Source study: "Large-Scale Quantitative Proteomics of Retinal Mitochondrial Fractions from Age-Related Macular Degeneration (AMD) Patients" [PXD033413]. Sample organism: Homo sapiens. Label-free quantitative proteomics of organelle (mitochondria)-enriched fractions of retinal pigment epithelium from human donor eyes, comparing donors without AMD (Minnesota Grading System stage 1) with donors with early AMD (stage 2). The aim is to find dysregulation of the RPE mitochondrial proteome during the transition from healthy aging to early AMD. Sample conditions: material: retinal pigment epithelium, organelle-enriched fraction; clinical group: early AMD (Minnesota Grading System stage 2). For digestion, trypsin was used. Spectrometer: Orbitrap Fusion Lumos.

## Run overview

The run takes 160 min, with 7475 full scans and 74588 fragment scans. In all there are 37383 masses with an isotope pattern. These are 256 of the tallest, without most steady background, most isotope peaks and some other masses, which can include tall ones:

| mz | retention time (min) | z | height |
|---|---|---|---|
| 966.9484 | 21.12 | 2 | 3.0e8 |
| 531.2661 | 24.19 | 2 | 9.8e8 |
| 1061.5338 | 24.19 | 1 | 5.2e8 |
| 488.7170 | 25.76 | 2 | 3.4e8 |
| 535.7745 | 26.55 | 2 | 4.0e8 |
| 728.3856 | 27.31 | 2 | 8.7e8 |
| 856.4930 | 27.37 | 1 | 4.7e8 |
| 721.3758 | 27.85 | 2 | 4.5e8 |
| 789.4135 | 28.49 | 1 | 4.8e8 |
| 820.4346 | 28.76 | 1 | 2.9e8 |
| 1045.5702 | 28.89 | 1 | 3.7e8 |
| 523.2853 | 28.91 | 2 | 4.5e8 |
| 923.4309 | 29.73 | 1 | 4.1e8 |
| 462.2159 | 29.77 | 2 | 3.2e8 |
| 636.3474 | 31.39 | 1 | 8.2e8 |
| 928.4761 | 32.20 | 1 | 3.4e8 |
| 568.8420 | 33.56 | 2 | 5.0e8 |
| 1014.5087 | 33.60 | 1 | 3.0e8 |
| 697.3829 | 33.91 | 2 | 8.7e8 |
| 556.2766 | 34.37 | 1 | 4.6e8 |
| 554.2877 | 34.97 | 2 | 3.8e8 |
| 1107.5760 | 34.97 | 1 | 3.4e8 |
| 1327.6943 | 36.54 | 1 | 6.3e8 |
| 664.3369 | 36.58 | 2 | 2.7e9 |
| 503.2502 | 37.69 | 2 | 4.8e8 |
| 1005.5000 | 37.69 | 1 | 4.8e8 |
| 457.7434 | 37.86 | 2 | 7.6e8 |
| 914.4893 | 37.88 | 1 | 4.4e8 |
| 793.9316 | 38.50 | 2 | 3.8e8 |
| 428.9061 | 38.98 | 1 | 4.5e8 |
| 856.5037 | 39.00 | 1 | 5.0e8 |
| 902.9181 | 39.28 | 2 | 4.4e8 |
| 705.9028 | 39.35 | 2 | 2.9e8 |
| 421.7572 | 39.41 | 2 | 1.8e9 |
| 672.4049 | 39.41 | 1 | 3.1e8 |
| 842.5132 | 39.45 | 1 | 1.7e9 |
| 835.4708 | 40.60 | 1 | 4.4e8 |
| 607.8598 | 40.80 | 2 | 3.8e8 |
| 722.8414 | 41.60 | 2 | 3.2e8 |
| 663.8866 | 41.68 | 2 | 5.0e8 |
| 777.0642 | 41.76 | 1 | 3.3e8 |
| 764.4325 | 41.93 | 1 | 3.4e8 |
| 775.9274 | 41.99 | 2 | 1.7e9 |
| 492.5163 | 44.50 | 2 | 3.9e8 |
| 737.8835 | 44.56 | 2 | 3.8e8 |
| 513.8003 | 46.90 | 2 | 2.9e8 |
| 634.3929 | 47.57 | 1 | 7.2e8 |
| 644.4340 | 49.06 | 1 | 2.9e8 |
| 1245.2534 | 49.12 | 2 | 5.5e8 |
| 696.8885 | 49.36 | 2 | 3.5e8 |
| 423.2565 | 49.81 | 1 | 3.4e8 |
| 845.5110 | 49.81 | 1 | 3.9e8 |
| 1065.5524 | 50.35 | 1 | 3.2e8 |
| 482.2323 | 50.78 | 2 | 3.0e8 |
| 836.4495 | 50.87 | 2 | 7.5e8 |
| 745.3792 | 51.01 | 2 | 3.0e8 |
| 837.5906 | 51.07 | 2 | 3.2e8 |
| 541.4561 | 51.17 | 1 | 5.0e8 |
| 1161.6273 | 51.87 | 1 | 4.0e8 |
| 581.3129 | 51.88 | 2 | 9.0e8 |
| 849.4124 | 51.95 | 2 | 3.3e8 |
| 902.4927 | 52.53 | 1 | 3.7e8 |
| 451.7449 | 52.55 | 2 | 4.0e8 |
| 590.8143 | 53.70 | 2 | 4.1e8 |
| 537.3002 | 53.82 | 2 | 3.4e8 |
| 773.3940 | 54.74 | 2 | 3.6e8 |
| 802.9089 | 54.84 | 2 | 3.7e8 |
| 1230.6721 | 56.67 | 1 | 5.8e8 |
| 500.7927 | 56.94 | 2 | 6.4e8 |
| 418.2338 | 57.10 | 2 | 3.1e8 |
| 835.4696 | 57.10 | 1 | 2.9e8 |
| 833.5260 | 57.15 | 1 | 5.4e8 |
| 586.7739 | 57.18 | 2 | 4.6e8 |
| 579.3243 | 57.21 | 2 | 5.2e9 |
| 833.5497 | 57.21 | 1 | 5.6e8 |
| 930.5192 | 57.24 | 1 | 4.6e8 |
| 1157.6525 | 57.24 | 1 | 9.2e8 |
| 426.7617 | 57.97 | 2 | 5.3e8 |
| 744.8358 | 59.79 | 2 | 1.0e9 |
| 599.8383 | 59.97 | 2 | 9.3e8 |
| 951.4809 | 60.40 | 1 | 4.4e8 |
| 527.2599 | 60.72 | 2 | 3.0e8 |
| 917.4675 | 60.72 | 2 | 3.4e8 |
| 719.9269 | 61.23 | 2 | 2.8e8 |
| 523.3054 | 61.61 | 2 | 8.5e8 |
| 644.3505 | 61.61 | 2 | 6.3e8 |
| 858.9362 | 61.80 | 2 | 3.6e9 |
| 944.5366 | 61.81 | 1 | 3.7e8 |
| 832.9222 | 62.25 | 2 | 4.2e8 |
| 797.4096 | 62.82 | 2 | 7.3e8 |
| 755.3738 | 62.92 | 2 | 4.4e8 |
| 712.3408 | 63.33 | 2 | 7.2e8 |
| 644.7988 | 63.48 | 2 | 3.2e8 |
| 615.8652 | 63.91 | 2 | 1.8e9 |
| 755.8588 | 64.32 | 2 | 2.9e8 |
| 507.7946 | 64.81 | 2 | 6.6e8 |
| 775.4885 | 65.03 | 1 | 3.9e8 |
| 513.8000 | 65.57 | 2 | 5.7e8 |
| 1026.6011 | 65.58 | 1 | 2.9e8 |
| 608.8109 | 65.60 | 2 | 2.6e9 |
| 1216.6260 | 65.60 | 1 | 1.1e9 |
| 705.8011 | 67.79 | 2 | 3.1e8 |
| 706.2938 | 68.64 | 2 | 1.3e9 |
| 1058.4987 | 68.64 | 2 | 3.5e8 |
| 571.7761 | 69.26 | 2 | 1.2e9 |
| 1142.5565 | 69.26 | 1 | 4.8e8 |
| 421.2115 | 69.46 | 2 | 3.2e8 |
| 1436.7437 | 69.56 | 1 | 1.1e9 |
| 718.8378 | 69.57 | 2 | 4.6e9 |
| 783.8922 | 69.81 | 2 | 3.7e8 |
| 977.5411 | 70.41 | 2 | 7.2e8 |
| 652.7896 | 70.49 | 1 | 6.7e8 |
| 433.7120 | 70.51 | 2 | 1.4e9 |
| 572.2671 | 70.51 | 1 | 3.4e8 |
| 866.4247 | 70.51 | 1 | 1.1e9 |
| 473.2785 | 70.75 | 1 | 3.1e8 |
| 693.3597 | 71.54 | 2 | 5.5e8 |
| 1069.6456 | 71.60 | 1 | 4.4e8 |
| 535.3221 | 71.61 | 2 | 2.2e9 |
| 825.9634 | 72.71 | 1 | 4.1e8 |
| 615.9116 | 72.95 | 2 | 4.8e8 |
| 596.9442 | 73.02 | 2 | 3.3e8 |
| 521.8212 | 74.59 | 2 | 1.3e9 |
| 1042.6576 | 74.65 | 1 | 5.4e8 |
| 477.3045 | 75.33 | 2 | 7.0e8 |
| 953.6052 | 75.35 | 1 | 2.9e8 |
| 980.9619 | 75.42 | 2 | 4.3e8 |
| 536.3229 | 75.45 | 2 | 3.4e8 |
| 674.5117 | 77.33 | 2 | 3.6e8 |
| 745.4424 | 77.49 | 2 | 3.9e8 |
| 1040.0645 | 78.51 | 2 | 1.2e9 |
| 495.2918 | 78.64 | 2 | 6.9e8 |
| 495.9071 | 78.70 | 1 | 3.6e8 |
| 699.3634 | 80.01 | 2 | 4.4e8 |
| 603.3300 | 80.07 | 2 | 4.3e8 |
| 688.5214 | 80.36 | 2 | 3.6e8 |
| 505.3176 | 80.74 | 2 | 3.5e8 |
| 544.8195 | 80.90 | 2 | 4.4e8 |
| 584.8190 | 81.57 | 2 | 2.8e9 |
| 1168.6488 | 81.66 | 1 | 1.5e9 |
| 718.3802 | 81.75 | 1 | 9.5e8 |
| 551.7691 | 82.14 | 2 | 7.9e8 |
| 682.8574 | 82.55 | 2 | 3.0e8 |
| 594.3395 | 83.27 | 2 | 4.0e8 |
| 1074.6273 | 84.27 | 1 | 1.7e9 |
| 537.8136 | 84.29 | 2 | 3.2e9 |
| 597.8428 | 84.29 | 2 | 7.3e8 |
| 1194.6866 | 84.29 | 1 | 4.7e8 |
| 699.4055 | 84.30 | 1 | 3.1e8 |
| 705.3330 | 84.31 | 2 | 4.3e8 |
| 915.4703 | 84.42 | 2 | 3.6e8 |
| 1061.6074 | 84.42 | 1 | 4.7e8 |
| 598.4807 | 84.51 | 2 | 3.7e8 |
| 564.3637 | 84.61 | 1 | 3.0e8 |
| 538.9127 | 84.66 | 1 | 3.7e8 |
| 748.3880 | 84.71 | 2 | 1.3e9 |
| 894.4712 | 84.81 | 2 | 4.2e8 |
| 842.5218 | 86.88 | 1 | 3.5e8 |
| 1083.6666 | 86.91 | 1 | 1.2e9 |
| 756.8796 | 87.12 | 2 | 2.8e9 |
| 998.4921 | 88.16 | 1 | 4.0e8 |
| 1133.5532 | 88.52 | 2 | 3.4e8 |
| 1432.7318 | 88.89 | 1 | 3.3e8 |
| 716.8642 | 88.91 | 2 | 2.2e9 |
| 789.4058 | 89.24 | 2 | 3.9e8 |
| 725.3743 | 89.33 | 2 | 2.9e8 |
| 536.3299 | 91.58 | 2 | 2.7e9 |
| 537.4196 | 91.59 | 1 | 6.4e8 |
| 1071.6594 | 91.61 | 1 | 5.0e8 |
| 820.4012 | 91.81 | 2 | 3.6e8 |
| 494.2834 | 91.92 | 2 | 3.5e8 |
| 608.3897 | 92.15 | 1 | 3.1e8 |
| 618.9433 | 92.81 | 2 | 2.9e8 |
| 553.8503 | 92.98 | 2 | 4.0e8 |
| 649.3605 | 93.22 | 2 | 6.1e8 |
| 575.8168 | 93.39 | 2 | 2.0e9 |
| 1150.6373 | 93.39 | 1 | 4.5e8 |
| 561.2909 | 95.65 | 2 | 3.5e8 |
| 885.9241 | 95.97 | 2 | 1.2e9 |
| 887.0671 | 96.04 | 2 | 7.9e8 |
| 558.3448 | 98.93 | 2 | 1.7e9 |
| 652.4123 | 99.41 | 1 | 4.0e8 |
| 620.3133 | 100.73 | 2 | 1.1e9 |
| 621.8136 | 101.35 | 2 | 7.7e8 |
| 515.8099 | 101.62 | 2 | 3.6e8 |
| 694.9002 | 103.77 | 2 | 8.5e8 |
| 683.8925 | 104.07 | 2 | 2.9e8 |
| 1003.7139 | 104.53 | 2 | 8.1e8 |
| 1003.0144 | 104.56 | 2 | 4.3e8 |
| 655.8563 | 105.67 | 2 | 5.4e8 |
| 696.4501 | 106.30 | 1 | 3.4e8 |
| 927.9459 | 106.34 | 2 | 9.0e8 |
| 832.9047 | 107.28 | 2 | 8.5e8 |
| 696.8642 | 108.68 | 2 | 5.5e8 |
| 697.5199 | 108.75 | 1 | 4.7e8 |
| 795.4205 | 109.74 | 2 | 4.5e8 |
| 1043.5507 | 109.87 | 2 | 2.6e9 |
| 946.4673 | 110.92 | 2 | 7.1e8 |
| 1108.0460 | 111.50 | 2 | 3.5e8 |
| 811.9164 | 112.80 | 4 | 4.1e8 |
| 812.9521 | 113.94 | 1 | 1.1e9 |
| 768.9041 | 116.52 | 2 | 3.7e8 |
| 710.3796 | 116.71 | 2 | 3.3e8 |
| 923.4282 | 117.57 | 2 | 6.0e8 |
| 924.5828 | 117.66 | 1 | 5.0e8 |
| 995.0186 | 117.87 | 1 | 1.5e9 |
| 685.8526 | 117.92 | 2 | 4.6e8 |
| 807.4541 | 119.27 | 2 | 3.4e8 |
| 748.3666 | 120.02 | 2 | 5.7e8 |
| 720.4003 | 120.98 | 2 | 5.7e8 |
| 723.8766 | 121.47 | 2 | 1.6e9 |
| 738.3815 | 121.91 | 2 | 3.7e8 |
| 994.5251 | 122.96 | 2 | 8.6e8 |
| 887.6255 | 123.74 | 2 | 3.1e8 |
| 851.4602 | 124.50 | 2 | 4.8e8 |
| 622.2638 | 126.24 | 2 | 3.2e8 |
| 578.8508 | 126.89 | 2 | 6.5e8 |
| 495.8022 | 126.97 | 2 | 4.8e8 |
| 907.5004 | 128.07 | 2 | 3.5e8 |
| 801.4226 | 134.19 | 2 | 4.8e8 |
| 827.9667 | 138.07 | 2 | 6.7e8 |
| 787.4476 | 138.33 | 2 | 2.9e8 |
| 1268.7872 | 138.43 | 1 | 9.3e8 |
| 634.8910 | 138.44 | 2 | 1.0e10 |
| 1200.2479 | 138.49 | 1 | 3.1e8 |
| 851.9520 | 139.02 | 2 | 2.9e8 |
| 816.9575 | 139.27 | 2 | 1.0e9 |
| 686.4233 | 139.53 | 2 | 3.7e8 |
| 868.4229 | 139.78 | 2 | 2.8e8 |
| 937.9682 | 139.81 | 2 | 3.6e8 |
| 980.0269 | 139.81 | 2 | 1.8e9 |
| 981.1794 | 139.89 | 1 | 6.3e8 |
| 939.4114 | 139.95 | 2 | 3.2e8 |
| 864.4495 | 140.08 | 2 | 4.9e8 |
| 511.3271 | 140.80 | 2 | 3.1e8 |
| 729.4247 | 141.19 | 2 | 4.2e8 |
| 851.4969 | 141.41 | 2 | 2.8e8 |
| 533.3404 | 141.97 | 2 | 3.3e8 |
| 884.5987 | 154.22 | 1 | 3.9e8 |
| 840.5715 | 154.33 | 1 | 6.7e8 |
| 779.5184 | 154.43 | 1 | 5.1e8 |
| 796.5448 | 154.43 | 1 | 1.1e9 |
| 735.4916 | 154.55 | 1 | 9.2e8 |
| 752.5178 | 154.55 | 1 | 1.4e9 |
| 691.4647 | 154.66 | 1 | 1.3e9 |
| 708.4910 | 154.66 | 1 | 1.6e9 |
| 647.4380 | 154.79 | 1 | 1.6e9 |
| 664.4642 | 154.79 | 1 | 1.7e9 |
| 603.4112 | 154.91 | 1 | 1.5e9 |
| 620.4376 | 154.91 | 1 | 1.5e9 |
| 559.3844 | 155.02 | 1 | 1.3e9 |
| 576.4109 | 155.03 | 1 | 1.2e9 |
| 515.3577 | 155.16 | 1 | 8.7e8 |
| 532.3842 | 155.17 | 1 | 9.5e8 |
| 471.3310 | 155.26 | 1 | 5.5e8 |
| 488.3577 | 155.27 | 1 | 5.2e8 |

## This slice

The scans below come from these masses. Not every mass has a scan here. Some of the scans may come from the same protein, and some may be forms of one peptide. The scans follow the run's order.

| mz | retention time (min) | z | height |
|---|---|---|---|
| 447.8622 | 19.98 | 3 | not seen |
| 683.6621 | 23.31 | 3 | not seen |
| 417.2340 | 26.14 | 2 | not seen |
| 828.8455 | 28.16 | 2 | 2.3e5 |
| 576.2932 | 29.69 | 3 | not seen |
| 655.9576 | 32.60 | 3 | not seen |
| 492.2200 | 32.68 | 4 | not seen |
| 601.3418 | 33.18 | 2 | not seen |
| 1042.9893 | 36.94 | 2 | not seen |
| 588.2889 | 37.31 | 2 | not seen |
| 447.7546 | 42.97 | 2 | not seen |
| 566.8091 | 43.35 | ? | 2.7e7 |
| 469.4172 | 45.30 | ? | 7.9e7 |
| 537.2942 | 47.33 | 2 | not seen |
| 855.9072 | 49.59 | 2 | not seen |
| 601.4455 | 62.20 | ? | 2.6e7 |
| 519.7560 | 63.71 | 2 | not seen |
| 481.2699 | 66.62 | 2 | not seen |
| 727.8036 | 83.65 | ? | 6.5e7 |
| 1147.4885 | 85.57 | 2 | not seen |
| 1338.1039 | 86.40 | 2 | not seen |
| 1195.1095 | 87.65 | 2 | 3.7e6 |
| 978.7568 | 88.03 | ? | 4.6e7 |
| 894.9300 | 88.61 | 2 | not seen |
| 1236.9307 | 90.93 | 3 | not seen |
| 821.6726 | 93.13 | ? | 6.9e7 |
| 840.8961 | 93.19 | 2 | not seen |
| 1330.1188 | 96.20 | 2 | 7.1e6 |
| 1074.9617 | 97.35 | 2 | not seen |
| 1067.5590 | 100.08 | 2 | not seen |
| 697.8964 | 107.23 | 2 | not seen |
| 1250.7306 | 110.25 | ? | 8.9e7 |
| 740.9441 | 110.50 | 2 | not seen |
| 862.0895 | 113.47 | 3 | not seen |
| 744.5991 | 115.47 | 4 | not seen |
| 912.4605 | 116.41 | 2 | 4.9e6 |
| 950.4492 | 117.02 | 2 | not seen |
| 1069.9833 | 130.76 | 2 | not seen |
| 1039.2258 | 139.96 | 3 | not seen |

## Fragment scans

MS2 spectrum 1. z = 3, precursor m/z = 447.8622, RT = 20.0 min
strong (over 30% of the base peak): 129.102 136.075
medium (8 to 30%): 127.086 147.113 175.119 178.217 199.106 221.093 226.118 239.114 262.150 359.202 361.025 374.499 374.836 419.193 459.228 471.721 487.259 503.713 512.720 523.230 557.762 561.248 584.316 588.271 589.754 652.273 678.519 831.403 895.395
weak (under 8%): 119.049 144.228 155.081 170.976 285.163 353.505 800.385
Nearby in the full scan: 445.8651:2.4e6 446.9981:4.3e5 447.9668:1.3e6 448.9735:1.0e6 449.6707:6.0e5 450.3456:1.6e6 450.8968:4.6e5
Fragment ions: 127.086: internal-GP-CO; 136.075: immonium Y; 155.081: internal-GP; 175.119: y1; 221.093: b2; 262.150: y2; 374.499: y9³⁺; 374.836: y9³⁺ isotope; 459.228: y4-CH4SO; 503.713: y8-H2O²⁺; 512.720: y8²⁺; 523.230: y4; 557.762: y10-CH4SO²⁺; 561.248: y9²⁺; 588.271: y5-CH4SO; 589.754: y10²⁺; 652.273: y5; 895.395: y7
Rank 1: YGPEDKENM[Oxidation]SR (almost certain)
Source protein: Bis(5'-adenosyl)-triphosphatase ENPP4 (ENPP4, Q9Y6X5)

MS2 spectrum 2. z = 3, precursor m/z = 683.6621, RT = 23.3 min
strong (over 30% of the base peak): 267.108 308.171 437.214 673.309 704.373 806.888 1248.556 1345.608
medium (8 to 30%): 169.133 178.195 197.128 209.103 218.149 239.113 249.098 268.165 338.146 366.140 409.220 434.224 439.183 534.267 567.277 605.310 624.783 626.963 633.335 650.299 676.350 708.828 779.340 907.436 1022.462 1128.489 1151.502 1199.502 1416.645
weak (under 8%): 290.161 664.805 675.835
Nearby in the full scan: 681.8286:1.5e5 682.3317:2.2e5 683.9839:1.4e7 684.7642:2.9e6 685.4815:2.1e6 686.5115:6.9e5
Fragment ions: 169.133: internal-PV-CO; 197.128: internal-PV; 209.103: y4-NH3²⁺; 218.149: y2; 239.113: internal-HE-CO; 249.098: internal-HE-H2O; 267.108: internal-HE; 268.165: internal-PVA; 290.161: b3-H2O; 308.171: b3; 338.146: internal-AHE; 409.220: a4; 434.224: y4; 437.214: b4; 439.183: internal-PPED; 534.267: b5; 567.277: internal-PPEDK; 624.783: y11²⁺; 626.963: y17³⁺; 633.335: b6; 650.299: y6; 673.309: y12²⁺; 704.373: b7; 708.828: y13²⁺; 779.340: y7; 806.888: y15²⁺; 907.436: y8; 1022.462: y9; 1151.502: y10; 1248.556: y11; 1345.608: y12; 1416.645: y13
Rank 1: VAHEPVAPPEDKESESEAK (almost certain)
Source protein: Phosphatidate cytidylyltransferase 2 (CDS2, O95674)

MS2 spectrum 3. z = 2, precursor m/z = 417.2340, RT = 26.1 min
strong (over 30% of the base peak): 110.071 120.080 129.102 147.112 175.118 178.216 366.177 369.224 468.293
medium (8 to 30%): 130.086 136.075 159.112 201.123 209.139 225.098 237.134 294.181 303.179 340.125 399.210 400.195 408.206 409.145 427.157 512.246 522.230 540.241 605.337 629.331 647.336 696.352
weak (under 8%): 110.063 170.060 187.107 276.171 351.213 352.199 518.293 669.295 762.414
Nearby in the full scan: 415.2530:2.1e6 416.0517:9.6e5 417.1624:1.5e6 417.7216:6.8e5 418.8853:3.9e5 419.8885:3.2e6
Fragment ions: 110.071: immonium H; 175.118: y1; 201.123: a2; 303.179: y5²⁺; 351.213: y6-NH3²⁺; 352.199: y3-NH3; 366.177: b3; 369.224: y3; 468.293: y4
Rank 1: DIHVPPR (highly likely)
Source protein: Stomatin-like protein 2, mitochondrial (STOML2, Q9UJZ1)
Probable second peptide in the scan: HSDSLFK, 2+, precursor 417.21. Ions: 147.112: y1; 225.098: b2; 294.181: y2; 340.125: b3; 427.157: b4; 540.241: b5; 696.352: y6

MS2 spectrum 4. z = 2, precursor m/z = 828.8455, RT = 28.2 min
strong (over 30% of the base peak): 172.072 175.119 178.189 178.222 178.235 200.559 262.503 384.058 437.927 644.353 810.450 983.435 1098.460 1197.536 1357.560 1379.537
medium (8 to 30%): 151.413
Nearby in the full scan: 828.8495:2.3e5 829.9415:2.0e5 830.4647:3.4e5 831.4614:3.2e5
Fragment ions: 172.072: b2; 175.119: y1; 983.435: y8; 1098.460: y9; 1197.536: y10; 1357.560: y11
Rank 1: NGGAC[Carbamidomethyl]VDGVNTYNC[Carbamidomethyl]R (highly likely)
Source protein: Neurogenic locus notch homolog protein 1 (NOTCH1, P46531)

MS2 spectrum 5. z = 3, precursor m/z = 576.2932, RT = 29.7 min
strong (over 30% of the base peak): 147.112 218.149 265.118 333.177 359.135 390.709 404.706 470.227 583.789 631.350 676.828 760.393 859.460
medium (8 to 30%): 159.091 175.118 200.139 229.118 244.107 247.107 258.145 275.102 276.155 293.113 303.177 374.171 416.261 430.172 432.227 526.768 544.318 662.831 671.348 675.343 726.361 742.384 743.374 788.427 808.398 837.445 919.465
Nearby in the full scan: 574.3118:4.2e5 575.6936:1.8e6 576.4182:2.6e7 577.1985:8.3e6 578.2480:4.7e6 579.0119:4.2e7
Fragment ions: 147.112: y1; 159.091: immonium W; 258.145: y2-H2O; 276.155: y2; 404.706: b6²⁺; 470.227: b7²⁺; 526.768: b8²⁺; 583.789: b9²⁺; 671.348: b5; 675.343: y5; 676.828: b10²⁺; 726.361: b11²⁺; 788.427: y6; 808.398: b6; 919.465: y7
Rank 1: RKEQEHMINWVEK (almost certain)
Source protein: ATP synthase peripheral stalk subunit b, mitochondrial (ATP5PB, P24539)

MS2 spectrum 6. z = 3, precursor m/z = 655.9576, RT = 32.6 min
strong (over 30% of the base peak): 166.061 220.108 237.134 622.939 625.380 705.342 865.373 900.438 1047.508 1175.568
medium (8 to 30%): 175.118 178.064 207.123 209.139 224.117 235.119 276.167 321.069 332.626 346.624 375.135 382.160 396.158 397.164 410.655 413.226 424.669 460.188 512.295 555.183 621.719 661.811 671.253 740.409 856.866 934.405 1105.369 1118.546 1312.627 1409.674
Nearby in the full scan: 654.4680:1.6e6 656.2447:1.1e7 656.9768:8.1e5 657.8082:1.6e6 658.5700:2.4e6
Fragment ions: 175.118: y1; 207.123: internal-PH-CO; 209.139: a2; 235.119: internal-PH; 237.134: b2; 276.167: y2; 321.069: internal-C[Carbamidomethyl]C[Carbamidomethyl]; 396.158: b6²⁺; 397.164: b3; 413.226: y3; 424.669: b7²⁺; 460.188: b8²⁺; 512.295: y4; 555.183: internal-HC[Carbamidomethyl]C[Carbamidomethyl]P; 622.939: y15³⁺; 625.380: y5; 671.253: b11²⁺; 705.342: y12²⁺; 740.409: y6; 856.866: y14-NH3²⁺; 865.373: y14²⁺; 900.438: y7; 1047.508: y8; 1118.546: y9; 1175.568: y10; 1312.627: y11; 1409.674: y12
Rank 1: VHC[Carbamidomethyl]C[Carbamidomethyl]PHGAFC[Carbamidomethyl]DLVHTR (almost certain)
Source protein: Progranulin (GRN, P28799)

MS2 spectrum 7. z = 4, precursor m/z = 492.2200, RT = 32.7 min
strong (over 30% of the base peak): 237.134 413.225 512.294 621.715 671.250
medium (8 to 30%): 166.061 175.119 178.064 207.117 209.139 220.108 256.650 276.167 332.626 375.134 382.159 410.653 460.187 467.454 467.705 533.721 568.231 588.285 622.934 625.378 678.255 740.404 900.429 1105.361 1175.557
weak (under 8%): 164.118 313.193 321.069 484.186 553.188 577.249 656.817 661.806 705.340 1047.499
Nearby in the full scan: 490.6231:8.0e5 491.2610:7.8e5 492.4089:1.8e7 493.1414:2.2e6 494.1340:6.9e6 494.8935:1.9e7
The same neutral mass as scan 6, in a different charge state and at about the same time. The peaks in common include that scan's y4, y5, y6, y7, y8, y10, y12²⁺ and y15³⁺.
Fragment ions: 175.119: y1; 207.117: y3²⁺; 209.139: a2; 237.134: b2; 256.650: y4²⁺; 276.167: y2; 313.193: y5²⁺; 321.069: internal-C[Carbamidomethyl]C[Carbamidomethyl]; 413.225: y3; 460.187: b8²⁺; 467.454: y15⁴⁺; 467.705: y15⁴⁺ isotope; 512.294: y4; 533.721: b9²⁺; 577.249: y14³⁺; 588.285: y10²⁺; 622.934: y15³⁺; 625.378: y5; 656.817: y11²⁺; 671.250: b11²⁺; 705.340: y12²⁺; 740.404: y6; 900.429: y7; 1047.499: y8; 1175.557: y10
Rank 1: VHC[Carbamidomethyl]C[Carbamidomethyl]PHGAFC[Carbamidomethyl]DLVHTR (almost certain)
Source protein: Progranulin (GRN, P28799)

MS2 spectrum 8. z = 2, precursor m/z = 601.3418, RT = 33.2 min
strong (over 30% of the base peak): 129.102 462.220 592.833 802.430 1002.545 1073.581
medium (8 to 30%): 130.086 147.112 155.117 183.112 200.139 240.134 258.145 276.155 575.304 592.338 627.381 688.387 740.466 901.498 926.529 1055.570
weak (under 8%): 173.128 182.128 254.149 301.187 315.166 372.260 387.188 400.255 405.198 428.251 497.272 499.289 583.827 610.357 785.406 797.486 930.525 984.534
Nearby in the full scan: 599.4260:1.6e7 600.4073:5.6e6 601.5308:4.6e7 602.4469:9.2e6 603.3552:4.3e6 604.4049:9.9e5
Fragment ions: 129.102: y1-H2O; 130.086: y1-NH3; 147.112: y1; 182.128: b2-H2O; 183.112: b2-NH3; 200.139: b2; 258.145: y2-H2O; 276.155: y2; 301.187: b3; 315.166: internal-TVN; 372.260: a4; 387.188: y3-H2O; 400.255: b4; 405.198: y3; 428.251: internal-TVNL; 462.220: y4; 497.272: b5-NH3; 575.304: y5; 592.338: prec-H2O²⁺; 592.833: prec-NH3²⁺; 610.357: b6-NH3; 627.381: b6; 688.387: y6; 740.466: b7; 785.406: y7-NH3; 797.486: b8; 802.430: y7; 901.498: y8; 926.529: b9; 984.534: y9-H2O; 1002.545: y9; 1055.570: b10; 1073.581: y10
Rank 1: KATVNLLGEEK (almost certain)
Source protein: Receptor expression-enhancing protein 5 (REEP5, Q00765)

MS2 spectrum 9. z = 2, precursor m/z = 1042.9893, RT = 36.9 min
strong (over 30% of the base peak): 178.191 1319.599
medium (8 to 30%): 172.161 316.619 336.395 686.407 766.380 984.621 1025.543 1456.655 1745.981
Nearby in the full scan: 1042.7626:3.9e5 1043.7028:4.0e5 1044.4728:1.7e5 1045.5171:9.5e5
Fragment ions: 766.380: b8; 1319.599: y11; 1456.655: y12
Rank 1: GVTSNAVHPGNMMYSNIHR (about even)
Source protein: WW domain-containing oxidoreductase (WWOX, Q9NZC7), if the peptide is right

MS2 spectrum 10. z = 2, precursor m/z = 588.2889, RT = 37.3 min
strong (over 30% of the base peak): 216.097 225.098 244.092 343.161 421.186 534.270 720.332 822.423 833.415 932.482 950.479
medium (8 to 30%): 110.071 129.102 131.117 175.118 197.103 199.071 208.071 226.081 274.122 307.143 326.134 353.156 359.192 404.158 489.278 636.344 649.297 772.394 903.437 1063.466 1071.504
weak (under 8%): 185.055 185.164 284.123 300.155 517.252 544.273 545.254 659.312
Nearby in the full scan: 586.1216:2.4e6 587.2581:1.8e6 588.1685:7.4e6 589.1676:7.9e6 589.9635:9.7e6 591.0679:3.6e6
Fragment ions: 129.102: y1-H2O; 216.097: a2; 226.081: b2-H2O; 244.092: b2; 300.155: internal-IAD; 307.143: y2; 326.134: b3-NH3; 343.161: b3; 404.158: y3-NH3; 421.186: y3; 534.270: y4; 649.297: y5; 720.332: y6; 833.415: y7; 932.482: y8
Rank 1: NEVIADINC[Carbamidomethyl]K (almost certain)
Source protein: Oxysterol-binding protein-related protein 1 (OSBPL1A, Q9BXW6)

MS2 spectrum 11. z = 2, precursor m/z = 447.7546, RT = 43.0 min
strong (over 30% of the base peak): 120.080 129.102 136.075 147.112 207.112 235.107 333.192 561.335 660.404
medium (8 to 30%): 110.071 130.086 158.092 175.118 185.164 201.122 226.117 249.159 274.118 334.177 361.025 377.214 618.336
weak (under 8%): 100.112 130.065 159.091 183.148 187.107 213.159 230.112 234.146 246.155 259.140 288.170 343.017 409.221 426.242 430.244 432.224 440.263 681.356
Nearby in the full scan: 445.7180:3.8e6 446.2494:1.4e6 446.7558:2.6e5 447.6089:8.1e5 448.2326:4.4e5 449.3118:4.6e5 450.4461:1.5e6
Fragment ions: 120.080: immonium F; 158.092: y1-NH3; 175.118: y1; 185.164: internal-VI-CO; 207.112: a2; 213.159: internal-VI; 235.107: b2; 259.140: y2-NH3; 334.177: b3; 377.214: y3; 430.244: y4-H2O; 561.335: y5; 660.404: y6
Rank 1: SFVIATTR (highly likely)
Source protein: Vacuolar protein sorting-associated protein 18 homolog (VPS18, Q9P253)

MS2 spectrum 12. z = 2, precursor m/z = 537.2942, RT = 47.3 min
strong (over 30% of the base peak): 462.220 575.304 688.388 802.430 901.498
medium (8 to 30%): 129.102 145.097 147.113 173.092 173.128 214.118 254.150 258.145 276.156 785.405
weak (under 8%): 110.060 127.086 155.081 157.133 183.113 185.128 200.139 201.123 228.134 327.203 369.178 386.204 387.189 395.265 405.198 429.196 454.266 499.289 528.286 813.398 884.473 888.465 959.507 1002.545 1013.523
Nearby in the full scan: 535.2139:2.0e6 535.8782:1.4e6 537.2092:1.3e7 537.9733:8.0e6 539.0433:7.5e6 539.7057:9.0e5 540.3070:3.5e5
Relative to scan 8, the neutral mass is about 128.10 Da lighter. The peaks in common include that scan's y2, y3, y4, y5, y6, y7, y8 and y9. Shifted by that mass: that scan's b3 to 173.092 (b2 here), b6 to 499.289 (b5 here).
Fragment ions: 129.102: y1-H2O; 145.097: a2; 147.113: y1; 155.081: b2-H2O; 173.092: b2; 173.128: internal-TV-CO; 183.113: internal-TV-H2O; 200.139: internal-NL-CO; 201.123: internal-TV; 214.118: internal-VN; 228.134: internal-NL; 254.150: b3-H2O; 258.145: y2-H2O; 276.156: y2; 327.203: internal-VNL; 369.178: b4-NH3; 386.204: b4; 387.189: y3-H2O; 405.198: y3; 429.196: internal-LGEE; 462.220: y4; 499.289: b5; 528.286: prec-H2O²⁺; 575.304: y5; 688.388: y6; 785.405: y7-NH3; 802.430: y7; 884.473: y8-NH3; 901.498: y8; 1002.545: y9
Rank 1: ATVNLLGEEK (almost certain)
Source protein: Receptor expression-enhancing protein 5 (REEP5, Q00765)

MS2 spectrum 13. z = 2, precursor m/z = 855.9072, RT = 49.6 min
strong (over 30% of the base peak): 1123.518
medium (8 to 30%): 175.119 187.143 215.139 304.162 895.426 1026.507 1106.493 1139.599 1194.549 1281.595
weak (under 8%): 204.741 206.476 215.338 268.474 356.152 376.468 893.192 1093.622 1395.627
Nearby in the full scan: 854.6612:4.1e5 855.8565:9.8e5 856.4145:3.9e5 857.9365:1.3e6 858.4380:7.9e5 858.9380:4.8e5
Fragment ions: 175.119: y1; 187.143: a2; 215.139: b2; 304.162: y2; 895.426: y7; 1106.493: y9-NH3; 1123.518: y9; 1194.549: y10; 1281.595: y11; 1395.627: y12
Rank 1: TLTNSAPMTQSFQER (almost certain)
Source protein: Endonuclease domain-containing 1 protein (ENDOD1, O94919)

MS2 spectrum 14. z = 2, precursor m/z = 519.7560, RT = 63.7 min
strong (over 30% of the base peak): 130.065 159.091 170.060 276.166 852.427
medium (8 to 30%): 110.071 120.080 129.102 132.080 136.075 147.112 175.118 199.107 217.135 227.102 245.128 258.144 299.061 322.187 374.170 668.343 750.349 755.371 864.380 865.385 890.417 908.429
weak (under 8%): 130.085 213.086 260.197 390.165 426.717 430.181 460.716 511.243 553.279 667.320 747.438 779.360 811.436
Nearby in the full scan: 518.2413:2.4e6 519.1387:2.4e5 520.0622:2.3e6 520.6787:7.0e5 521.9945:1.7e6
Fragment ions: 129.102: y1-H2O; 130.085: y1-NH3; 136.075: immonium Y; 147.112: y1; 159.091: immonium W; 260.197: y2; 426.717: y7²⁺; 511.243: prec-NH3²⁺; 668.343: y5; 755.371: y6; 852.427: y7
Rank 1: WPSNMYLK (almost certain)
Source protein: Rho-related BTB domain-containing protein 3 (RHOBTB3, O94955)

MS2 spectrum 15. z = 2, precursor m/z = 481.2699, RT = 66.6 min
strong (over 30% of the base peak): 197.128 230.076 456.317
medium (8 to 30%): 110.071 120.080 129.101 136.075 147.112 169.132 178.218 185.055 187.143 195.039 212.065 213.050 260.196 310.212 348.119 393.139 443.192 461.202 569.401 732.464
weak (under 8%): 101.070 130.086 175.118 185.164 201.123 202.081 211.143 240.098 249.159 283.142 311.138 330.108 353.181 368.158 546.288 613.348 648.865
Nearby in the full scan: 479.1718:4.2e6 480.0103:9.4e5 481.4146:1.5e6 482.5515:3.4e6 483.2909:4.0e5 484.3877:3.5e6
Fragment ions: 129.101: y1-H2O; 130.086: y1-NH3; 136.075: immonium Y; 147.112: y1; 169.132: internal-PV-CO; 197.128: internal-PV; 202.081: a2; 211.143: internal-IP; 212.065: b2-H2O; 213.050: b2-NH3; 230.076: b2; 260.196: y2; 310.212: internal-IPV; 393.139: b3; 456.317: y4; 569.401: y5; 732.464: y6
Rank 1: DNYIPVIK (almost certain)
Source protein: Rho-related BTB domain-containing protein 3 (RHOBTB3, O94955)

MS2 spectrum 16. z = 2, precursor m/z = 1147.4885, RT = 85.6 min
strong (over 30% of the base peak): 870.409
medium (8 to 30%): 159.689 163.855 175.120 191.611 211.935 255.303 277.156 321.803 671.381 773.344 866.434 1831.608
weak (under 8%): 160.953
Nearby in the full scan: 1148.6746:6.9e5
Fragment ions: 175.120: y1; 773.344: y6; 870.409: y7
Rank 1: YAGLDDTDSEDELPPGWEER (about even)
Source protein: WW domain-containing oxidoreductase (WWOX, Q9NZC7), if the peptide is right

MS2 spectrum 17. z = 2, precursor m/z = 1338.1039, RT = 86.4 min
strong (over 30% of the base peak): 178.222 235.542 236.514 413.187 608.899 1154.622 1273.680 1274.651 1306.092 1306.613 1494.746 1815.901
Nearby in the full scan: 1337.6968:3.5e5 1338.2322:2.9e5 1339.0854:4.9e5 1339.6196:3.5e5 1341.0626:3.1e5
Fragment ions: 1154.622: y10; 1494.746: y13; 1815.901: y16
Rank 1: DDGNM[Oxidation]PDVPSHPQDPQGPSLEWLK (about even)
Source protein: NADH dehydrogenase [ubiquinone] 1 alpha subcomplex subunit 3 (NDUFA3, O95167), if the peptide is right

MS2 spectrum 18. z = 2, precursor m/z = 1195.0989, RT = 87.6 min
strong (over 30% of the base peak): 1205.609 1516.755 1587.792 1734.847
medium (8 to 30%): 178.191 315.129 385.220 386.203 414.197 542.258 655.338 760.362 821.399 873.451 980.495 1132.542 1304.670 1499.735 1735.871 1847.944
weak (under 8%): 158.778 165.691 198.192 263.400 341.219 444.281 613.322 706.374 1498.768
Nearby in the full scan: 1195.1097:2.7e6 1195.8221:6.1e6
Fragment ions: 315.129: b4; 341.219: internal-VQI; 385.220: y3; 386.203: a5; 414.197: b5; 542.258: b6; 613.322: y5; 655.338: b7; 706.374: internal-PQMHVI; 873.451: b9; 980.495: y8; 1205.609: y10; 1304.670: y11; 1499.735: y13-NH3; 1516.755: y13; 1587.792: y14; 1734.847: y15; 1847.944: y16
Rank 1: GGAEVQIFAPDVPQMHVIDHTK (almost certain)
Source protein: Glutamine amidotransferase-like class 1 domain-containing protein 3, mitochondrial (GATD3, P0DPI2)

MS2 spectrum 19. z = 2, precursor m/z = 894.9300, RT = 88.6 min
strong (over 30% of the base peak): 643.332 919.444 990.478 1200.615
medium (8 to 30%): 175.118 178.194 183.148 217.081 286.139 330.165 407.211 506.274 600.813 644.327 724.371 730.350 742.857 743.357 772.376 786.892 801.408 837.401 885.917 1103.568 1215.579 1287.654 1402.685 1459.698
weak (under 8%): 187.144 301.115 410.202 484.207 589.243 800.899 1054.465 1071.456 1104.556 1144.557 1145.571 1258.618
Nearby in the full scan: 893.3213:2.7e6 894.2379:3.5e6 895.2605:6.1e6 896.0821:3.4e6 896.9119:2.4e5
Fragment ions: 175.118: y1; 217.081: b2; 286.139: internal-DLG; 330.165: b3; 484.207: b5-H2O; 506.274: y4; 589.243: b6; 600.813: y10²⁺; 643.332: y5; 644.327: y11²⁺; 730.350: y13²⁺; 772.376: y6; 786.892: y14²⁺; 885.917: prec-H2O²⁺; 919.444: y7; 990.478: y8; 1103.568: y9; 1200.615: y10; 1287.654: y11; 1402.685: y12; 1459.698: y13
Rank 1: TDLGDSPLAFEHVMTR (almost certain)
Source protein: Sortilin-related receptor (SORL1, Q92673)

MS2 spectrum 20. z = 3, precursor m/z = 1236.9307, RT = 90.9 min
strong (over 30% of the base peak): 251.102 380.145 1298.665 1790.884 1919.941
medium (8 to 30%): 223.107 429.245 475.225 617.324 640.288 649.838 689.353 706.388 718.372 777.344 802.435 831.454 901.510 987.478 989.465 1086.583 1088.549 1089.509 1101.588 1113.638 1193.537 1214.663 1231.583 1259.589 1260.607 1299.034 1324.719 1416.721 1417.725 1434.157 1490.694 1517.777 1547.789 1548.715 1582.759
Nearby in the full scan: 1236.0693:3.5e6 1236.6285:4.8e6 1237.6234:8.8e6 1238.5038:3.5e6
Fragment ions: 617.324: b6; 640.288: y5; 777.344: y6; 987.478: y8; 1088.549: y9; 1113.638: b10; 1259.589: y11; 1324.719: b12
Rank 1: TTELTALLNRPNPPDVNC[Carbamidomethyl]SDQLGNTPLHC[Carbamidomethyl]AAYR (highly likely)
Source protein: Oxysterol-binding protein-related protein 1 (OSBPL1A, Q9BXW6)

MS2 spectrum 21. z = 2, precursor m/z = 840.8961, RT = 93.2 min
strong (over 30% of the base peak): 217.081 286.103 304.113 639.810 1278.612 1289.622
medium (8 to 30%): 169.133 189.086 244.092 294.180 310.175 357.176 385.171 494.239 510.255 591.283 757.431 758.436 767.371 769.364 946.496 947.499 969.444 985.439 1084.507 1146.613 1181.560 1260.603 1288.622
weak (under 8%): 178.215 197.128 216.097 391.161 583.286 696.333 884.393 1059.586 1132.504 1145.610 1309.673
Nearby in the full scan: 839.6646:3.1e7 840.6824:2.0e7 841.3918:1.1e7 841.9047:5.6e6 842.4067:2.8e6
Fragment ions: 169.133: internal-VP-CO; 189.086: a2; 197.128: internal-VP; 217.081: b2; 286.103: b3-H2O; 294.180: internal-VPP; 304.113: b3; 310.175: y2; 385.171: b4-H2O; 494.239: y3-H2O; 510.255: internal-PPVTD; 583.286: y4; 591.283: y9²⁺; 639.810: y10²⁺; 696.333: internal-PPVTDW; 769.364: y5; 884.393: y6; 985.439: y7; 1084.507: y8; 1181.560: y9; 1260.603: y10-H2O; 1278.612: y10
Rank 1: SESVPPVTDWAW[Oxidation]YK (more likely than not)
Source protein: Basigin (BSG, P35613), if the peptide is right

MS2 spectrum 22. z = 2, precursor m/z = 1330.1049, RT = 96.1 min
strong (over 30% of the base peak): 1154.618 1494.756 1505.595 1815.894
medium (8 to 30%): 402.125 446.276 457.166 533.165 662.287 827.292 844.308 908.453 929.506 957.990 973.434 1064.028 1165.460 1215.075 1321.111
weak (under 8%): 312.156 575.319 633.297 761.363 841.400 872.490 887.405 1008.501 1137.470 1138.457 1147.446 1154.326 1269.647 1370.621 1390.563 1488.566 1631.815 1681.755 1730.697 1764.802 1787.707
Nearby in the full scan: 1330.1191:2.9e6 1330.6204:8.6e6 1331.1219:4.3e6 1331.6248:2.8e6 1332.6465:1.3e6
Fragment ions: 312.156: internal-PDV; 402.125: b4; 446.276: y3; 533.165: b5; 575.319: y4; 633.297: internal-PDVPSH; 662.287: internal-PSHPQD; 827.292: b8-NH3; 844.308: b8; 872.490: y7; 908.453: y16²⁺; 929.506: y8; 957.990: y17²⁺; 1064.028: y19²⁺; 1147.446: b11-H2O; 1154.618: y10; 1165.460: b11; 1215.075: y22²⁺; 1269.647: y11; 1321.111: prec-H2O²⁺; 1390.563: b13; 1488.566: b14-NH3; 1494.756: y13; 1505.595: b14; 1631.815: y14; 1730.697: b16; 1787.707: b17; 1815.894: y16
Rank 1: DDGNMPDVPSHPQDPQGPSLEWLK (almost certain)
Source protein: NADH dehydrogenase [ubiquinone] 1 alpha subcomplex subunit 3 (NDUFA3, O95167)

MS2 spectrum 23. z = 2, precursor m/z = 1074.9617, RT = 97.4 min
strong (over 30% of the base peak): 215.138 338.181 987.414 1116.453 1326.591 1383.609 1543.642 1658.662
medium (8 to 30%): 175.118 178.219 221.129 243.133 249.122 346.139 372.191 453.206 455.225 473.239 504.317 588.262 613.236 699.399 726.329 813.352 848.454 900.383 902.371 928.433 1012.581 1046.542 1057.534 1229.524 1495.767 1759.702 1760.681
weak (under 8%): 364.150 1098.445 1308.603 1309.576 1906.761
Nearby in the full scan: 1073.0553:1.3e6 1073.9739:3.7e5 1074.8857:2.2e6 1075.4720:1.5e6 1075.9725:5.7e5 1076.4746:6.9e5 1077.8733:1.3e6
Fragment ions: 175.118: y1; 215.138: a2; 221.129: internal-FT-CO; 243.133: b2; 249.122: internal-FT; 338.181: y2; 346.139: internal-FTD-H2O; 364.150: internal-FTD; 372.191: b3-H2O; 453.206: y3; 473.239: b4-H2O; 588.262: b5-H2O; 613.236: y4; 813.352: y6; 900.383: y7; 902.371: b8-H2O; 987.414: y8; 1098.445: y9-H2O; 1116.453: y9; 1309.576: y11-NH3; 1326.591: y11; 1383.609: y12; 1543.642: y13; 1658.662: y14; 1759.702: y15
Rank 1: ELFTDC[Carbamidomethyl]GPLESSSLC[Carbamidomethyl]DYR (almost certain)
Source protein: H(+)/Cl(-) exchange transporter 3 (CLCN3, P51790)

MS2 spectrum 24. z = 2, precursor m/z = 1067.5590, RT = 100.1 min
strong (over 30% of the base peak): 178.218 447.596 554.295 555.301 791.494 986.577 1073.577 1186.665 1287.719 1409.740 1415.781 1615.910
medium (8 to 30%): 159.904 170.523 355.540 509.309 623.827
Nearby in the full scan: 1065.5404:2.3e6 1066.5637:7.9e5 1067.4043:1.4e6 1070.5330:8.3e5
Fragment ions: 986.577: y9; 1073.577: y10; 1186.665: y11; 1287.719: y12; 1415.781: y13; 1615.910: y15
Rank 1: TMGTQTVQTISVGLQTEALR (highly likely)
Source protein: Microtubule cross-linking factor 1 (MTCL1, Q9Y4B5)

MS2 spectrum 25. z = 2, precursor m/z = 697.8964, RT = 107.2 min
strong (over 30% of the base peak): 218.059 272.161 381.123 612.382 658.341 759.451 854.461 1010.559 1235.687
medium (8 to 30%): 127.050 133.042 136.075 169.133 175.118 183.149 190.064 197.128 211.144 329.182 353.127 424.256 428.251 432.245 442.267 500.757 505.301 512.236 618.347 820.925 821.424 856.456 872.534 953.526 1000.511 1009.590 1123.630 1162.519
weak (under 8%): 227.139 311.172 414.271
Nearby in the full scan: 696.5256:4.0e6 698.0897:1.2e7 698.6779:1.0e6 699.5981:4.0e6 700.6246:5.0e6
Fragment ions: 169.133: internal-VP-CO; 197.128: internal-VP; 272.161: b3; 414.271: a5; 424.256: b5-H2O; 432.245: y4; 442.267: b5; 512.236: internal-PEGLD; 658.341: y6; 854.461: y8; 953.526: y9; 1010.559: y10; 1123.630: y11
Rank 1: SAILGVPVPEGLDK (highly likely)
Source protein: Alpha-N-acetylgalactosaminide alpha-2,6-sialyltransferase 2 (ST6GALNAC2, Q9UJ37)

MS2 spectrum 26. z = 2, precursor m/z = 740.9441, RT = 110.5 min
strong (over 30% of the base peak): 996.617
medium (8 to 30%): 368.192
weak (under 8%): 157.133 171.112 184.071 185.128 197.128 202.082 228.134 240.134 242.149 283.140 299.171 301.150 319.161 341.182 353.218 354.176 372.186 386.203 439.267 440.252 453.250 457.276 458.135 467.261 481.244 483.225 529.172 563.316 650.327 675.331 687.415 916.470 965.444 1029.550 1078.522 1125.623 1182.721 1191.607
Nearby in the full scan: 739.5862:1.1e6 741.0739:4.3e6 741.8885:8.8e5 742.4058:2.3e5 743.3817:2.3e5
Fragment ions: 157.133: a2; 171.112: internal-AV; 184.071: internal-NS-H2O; 185.128: b2; 197.128: internal-VP; 202.082: internal-NS; 228.134: internal-LN; 242.149: internal-AAV; 283.140: internal-NSV-H2O; 299.171: b3; 301.150: internal-NSV; 368.192: b4-H2O; 386.203: b4; 467.261: b5-H2O; 687.415: y7; 996.617: y10; 1182.721: y12
Rank 1: ALNSVPVIIAAVGTR (highly likely)
Source protein: Rho-related BTB domain-containing protein 3 (RHOBTB3, O94955)
Probable second peptide in the scan: GHLDNISNNLLIGAINIENGK, 3+, precursor 740.40. Ions: 650.327: b6; 965.444: b9; 1078.522: b10; 1191.607: b11

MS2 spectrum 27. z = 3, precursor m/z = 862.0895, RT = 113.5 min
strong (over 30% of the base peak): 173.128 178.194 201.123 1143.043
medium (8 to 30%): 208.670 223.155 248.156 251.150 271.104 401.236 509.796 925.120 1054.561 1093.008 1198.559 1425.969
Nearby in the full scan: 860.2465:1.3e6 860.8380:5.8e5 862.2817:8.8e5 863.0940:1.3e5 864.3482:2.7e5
Fragment ions: 173.128: a2; 201.123: b2; 248.156: y2; 401.236: b4; 1143.043: y21²⁺; 1198.559: y11
Rank 1: SIVTGLYEESHGIVANSMYDAVTK (about even)
Source protein: Bis(5'-adenosyl)-triphosphatase ENPP4 (ENPP4, Q9Y6X5), if the peptide is right

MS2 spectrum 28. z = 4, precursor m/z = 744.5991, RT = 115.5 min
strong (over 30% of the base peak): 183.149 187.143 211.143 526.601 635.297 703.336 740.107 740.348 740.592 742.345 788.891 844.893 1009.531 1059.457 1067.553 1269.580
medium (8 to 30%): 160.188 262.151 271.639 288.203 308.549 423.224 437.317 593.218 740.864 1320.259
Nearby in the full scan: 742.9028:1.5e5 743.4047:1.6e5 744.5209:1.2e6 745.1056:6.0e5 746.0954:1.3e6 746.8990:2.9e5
Fragment ions: 183.149: internal-PI-CO; 211.143: internal-PI; 271.639: y4²⁺; 635.297: y11²⁺; 740.107: prec-H2O⁴⁺; 740.348: prec-NH3⁴⁺; 742.345: y6; 788.891: y14²⁺; 844.893: b15-H2O²⁺; 1059.457: y9; 1269.580: y11
Rank 1: EPGFHFESMLSHPPIPIADMAEHTER (about even)
Source protein: Receptor-type tyrosine-protein phosphatase S (PTPRS, Q13332), if the peptide is right

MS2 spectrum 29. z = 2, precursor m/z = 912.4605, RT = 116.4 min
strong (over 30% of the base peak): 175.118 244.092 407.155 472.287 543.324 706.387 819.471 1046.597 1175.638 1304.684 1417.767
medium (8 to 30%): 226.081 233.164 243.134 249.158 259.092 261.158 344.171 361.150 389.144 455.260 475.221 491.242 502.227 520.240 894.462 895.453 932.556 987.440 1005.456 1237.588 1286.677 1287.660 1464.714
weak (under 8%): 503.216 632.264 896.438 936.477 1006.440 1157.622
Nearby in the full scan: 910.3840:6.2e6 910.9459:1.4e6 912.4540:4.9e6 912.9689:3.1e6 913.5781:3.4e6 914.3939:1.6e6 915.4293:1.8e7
Fragment ions: 175.118: y1; 226.081: b2-H2O; 243.134: internal-LE; 244.092: b2; 259.092: internal-EE; 389.144: b3-H2O; 407.155: b3; 455.260: y4-NH3; 472.287: y4; 502.227: b4-H2O; 503.216: b4-NH3; 520.240: b4; 543.324: y5; 706.387: y6; 819.471: y7; 932.556: y8; 987.440: b8-H2O; 1005.456: b8; 1046.597: y9; 1157.622: y10-H2O; 1175.638: y10; 1286.677: y11-H2O; 1287.660: y11-NH3; 1304.684: y11; 1417.767: y12
Rank 1: ENYLEENLLYAPSLR (almost certain)
Source protein: ATP-dependent RNA helicase DHX30 (DHX30, Q7L2E3)

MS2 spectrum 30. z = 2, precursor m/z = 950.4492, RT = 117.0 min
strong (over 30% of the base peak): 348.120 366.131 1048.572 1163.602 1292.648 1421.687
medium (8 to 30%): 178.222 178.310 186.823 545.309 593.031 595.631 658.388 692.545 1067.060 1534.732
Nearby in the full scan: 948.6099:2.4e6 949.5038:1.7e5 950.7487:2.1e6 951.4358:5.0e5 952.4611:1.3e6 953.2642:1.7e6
Fragment ions: 348.120: b3-H2O; 366.131: b3; 545.309: y4; 658.388: y5; 1048.572: y8; 1163.602: y9; 1292.648: y10; 1421.687: y11
Rank 1: DSYLEEDVYQLQELR (almost certain)
Source protein: Microtubule cross-linking factor 1 (MTCL1, Q9Y4B5)

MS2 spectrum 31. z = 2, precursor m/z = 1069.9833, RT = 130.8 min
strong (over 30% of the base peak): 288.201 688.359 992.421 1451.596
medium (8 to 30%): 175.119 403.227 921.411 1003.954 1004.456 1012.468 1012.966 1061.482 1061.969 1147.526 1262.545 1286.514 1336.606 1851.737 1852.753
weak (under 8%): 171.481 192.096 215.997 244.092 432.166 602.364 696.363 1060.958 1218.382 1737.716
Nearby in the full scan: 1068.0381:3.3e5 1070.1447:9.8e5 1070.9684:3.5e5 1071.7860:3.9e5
Fragment ions: 175.119: y1; 244.092: b2; 288.201: y2; 403.227: y3; 688.359: y6; 992.421: b9; 1003.954: y18-NH3²⁺; 1004.456: y18-NH3²⁺ isotope; 1012.468: y18²⁺; 1012.966: y18²⁺ isotope; 1060.958: prec-H2O²⁺; 1061.482: prec-NH3²⁺; 1147.526: y10; 1262.545: y11; 1451.596: b13; 1851.737: b17; 1852.753: b17 isotope
Rank 1: DQQEAALVDMVNDGVEDLR + a sodium ion in place of a proton (+21.982 Da) (site open) (highly likely)
Source protein: Glutathione S-transferase P (GSTP1, P09211)

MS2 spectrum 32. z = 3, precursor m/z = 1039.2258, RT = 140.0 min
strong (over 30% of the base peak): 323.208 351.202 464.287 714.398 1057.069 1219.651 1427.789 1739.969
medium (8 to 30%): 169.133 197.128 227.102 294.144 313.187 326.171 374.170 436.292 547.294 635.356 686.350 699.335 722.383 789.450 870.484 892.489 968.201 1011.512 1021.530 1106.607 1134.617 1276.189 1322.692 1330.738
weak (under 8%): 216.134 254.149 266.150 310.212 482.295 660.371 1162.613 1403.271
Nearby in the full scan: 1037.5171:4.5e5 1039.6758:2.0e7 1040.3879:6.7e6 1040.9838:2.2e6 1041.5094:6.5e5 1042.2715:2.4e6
Fragment ions: 169.133: internal-PV-CO; 197.128: internal-PV; 216.134: internal-SK; 227.102: internal-PE; 254.149: internal-GPV; 294.144: b3-H2O; 310.212: internal-PVI; 313.187: internal-PSK; 323.208: internal-KPP; 326.171: internal-PEV; 351.202: internal-PGPV; 374.170: internal-PFE; 464.287: internal-PGPVI; 635.356: y5; 660.371: b7-H2O; 686.350: internal-PFEPSK; 699.335: internal-PEVPFE; 714.398: y13²⁺; 722.383: y6; 870.484: y16²⁺; 892.489: y8; 1021.530: y9; 1057.069: y19²⁺; 1106.607: y20²⁺; 1134.617: y10; 1162.613: y21-NH3²⁺; 1219.651: y22²⁺; 1276.189: y23²⁺; 1330.738: y12; 1427.789: y13; 1739.969: y16
Rank 1: [Acetyl]-ATPGPVIPEVPFEPSKPPVIEGLSPTVYR (highly likely)
Source protein: HIG1 domain family member 2A, mitochondrial (HIGD2A, Q9BW72)

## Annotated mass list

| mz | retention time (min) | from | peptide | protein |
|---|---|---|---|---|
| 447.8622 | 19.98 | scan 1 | YGPEDKENM[Oxidation]SR | ENPP4 |
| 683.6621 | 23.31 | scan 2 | VAHEPVAPPEDKESESEAK | CDS2 |
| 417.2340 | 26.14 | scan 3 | DIHVPPR | STOML2 |
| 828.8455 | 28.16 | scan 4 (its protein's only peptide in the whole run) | NGGAC[Carbamidomethyl]VDGVNTYNC[Carbamidomethyl]R | NOTCH1 (rests on one peptide) |
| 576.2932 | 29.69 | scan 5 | RKEQEHMINWVEK | ATP5PB |
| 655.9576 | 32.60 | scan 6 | VHC[Carbamidomethyl]C[Carbamidomethyl]PHGAFC[Carbamidomethyl]DLVHTR | GRN |
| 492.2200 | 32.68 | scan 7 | VHC[Carbamidomethyl]C[Carbamidomethyl]PHGAFC[Carbamidomethyl]DLVHTR | GRN |
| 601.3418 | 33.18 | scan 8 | KATVNLLGEEK | REEP5 |
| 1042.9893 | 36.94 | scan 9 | GVTSNAVHPGNMMYSNIHR (uncertain) | WWOX, if the peptide is right |
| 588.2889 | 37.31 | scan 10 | NEVIADINC[Carbamidomethyl]K | OSBPL1A |
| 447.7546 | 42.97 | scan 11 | SFVIATTR | VPS18 |
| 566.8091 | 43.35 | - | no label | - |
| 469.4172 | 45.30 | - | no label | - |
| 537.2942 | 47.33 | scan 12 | ATVNLLGEEK | REEP5 |
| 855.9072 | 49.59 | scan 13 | TLTNSAPMTQSFQER | ENDOD1 |
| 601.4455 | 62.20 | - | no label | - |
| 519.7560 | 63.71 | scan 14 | WPSNMYLK | RHOBTB3 |
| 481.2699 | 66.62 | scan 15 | DNYIPVIK | RHOBTB3 |
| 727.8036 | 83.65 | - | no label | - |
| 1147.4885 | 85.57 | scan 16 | YAGLDDTDSEDELPPGWEER (uncertain) | WWOX, if the peptide is right |
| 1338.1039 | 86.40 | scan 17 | DDGNM[Oxidation]PDVPSHPQDPQGPSLEWLK (uncertain) | NDUFA3, if the peptide is right |
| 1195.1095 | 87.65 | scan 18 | GGAEVQIFAPDVPQMHVIDHTK | GATD3 |
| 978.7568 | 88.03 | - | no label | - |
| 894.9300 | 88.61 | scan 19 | TDLGDSPLAFEHVMTR | SORL1 |
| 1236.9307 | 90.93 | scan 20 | TTELTALLNRPNPPDVNC[Carbamidomethyl]SDQLGNTPLHC[Carbamidomethyl]AAYR | OSBPL1A |
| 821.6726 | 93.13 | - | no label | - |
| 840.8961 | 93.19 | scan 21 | SESVPPVTDWAW[Oxidation]YK (uncertain) | BSG, if the peptide is right |
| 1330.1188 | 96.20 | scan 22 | DDGNMPDVPSHPQDPQGPSLEWLK | NDUFA3 |
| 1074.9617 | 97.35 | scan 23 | ELFTDC[Carbamidomethyl]GPLESSSLC[Carbamidomethyl]DYR | CLCN3 |
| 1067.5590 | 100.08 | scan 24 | TMGTQTVQTISVGLQTEALR | MTCL1 |
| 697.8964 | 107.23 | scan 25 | SAILGVPVPEGLDK | ST6GALNAC2 |
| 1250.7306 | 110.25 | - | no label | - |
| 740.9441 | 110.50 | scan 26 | ALNSVPVIIAAVGTR | RHOBTB3 |
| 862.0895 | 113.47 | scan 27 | SIVTGLYEESHGIVANSMYDAVTK (uncertain) | ENPP4, if the peptide is right |
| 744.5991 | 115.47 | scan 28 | EPGFHFESMLSHPPIPIADMAEHTER (uncertain) | PTPRS, if the peptide is right |
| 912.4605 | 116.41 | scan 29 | ENYLEENLLYAPSLR | DHX30 |
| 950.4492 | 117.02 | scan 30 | DSYLEEDVYQLQELR | MTCL1 |
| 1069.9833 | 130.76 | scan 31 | DQQEAALVDMVNDGVEDLR, carrying a sodium ion in place of a proton (+21.982 Da) at an undetermined site | GSTP1 |
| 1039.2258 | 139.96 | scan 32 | [Acetyl]-ATPGPVIPEVPFEPSKPPVIEGLSPTVYR | HIGD2A |

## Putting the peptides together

- Scans 8 and 12: 2 peptides of Receptor expression-enhancing protein 5 (REEP5, Q00765). These scans cover residues 176-186 of its 189 residues.
- Scans 10 and 20: 2 peptides of Oxysterol-binding protein-related protein 1 (OSBPL1A, Q9BXW6). These scans cover residues 31-40 and 154-186 of its 950 residues.
- Scans 14, 15 and 26: 3 peptides of Rho-related BTB domain-containing protein 3 (RHOBTB3, O94955). These scans cover residues 113-120, 122-136 and 585-592 of its 611 residues.
- Scans 24 and 30: 2 peptides of Microtubule cross-linking factor 1 (MTCL1, Q9Y4B5). These scans cover residues 366-380 and 1635-1654 of its 1905 residues.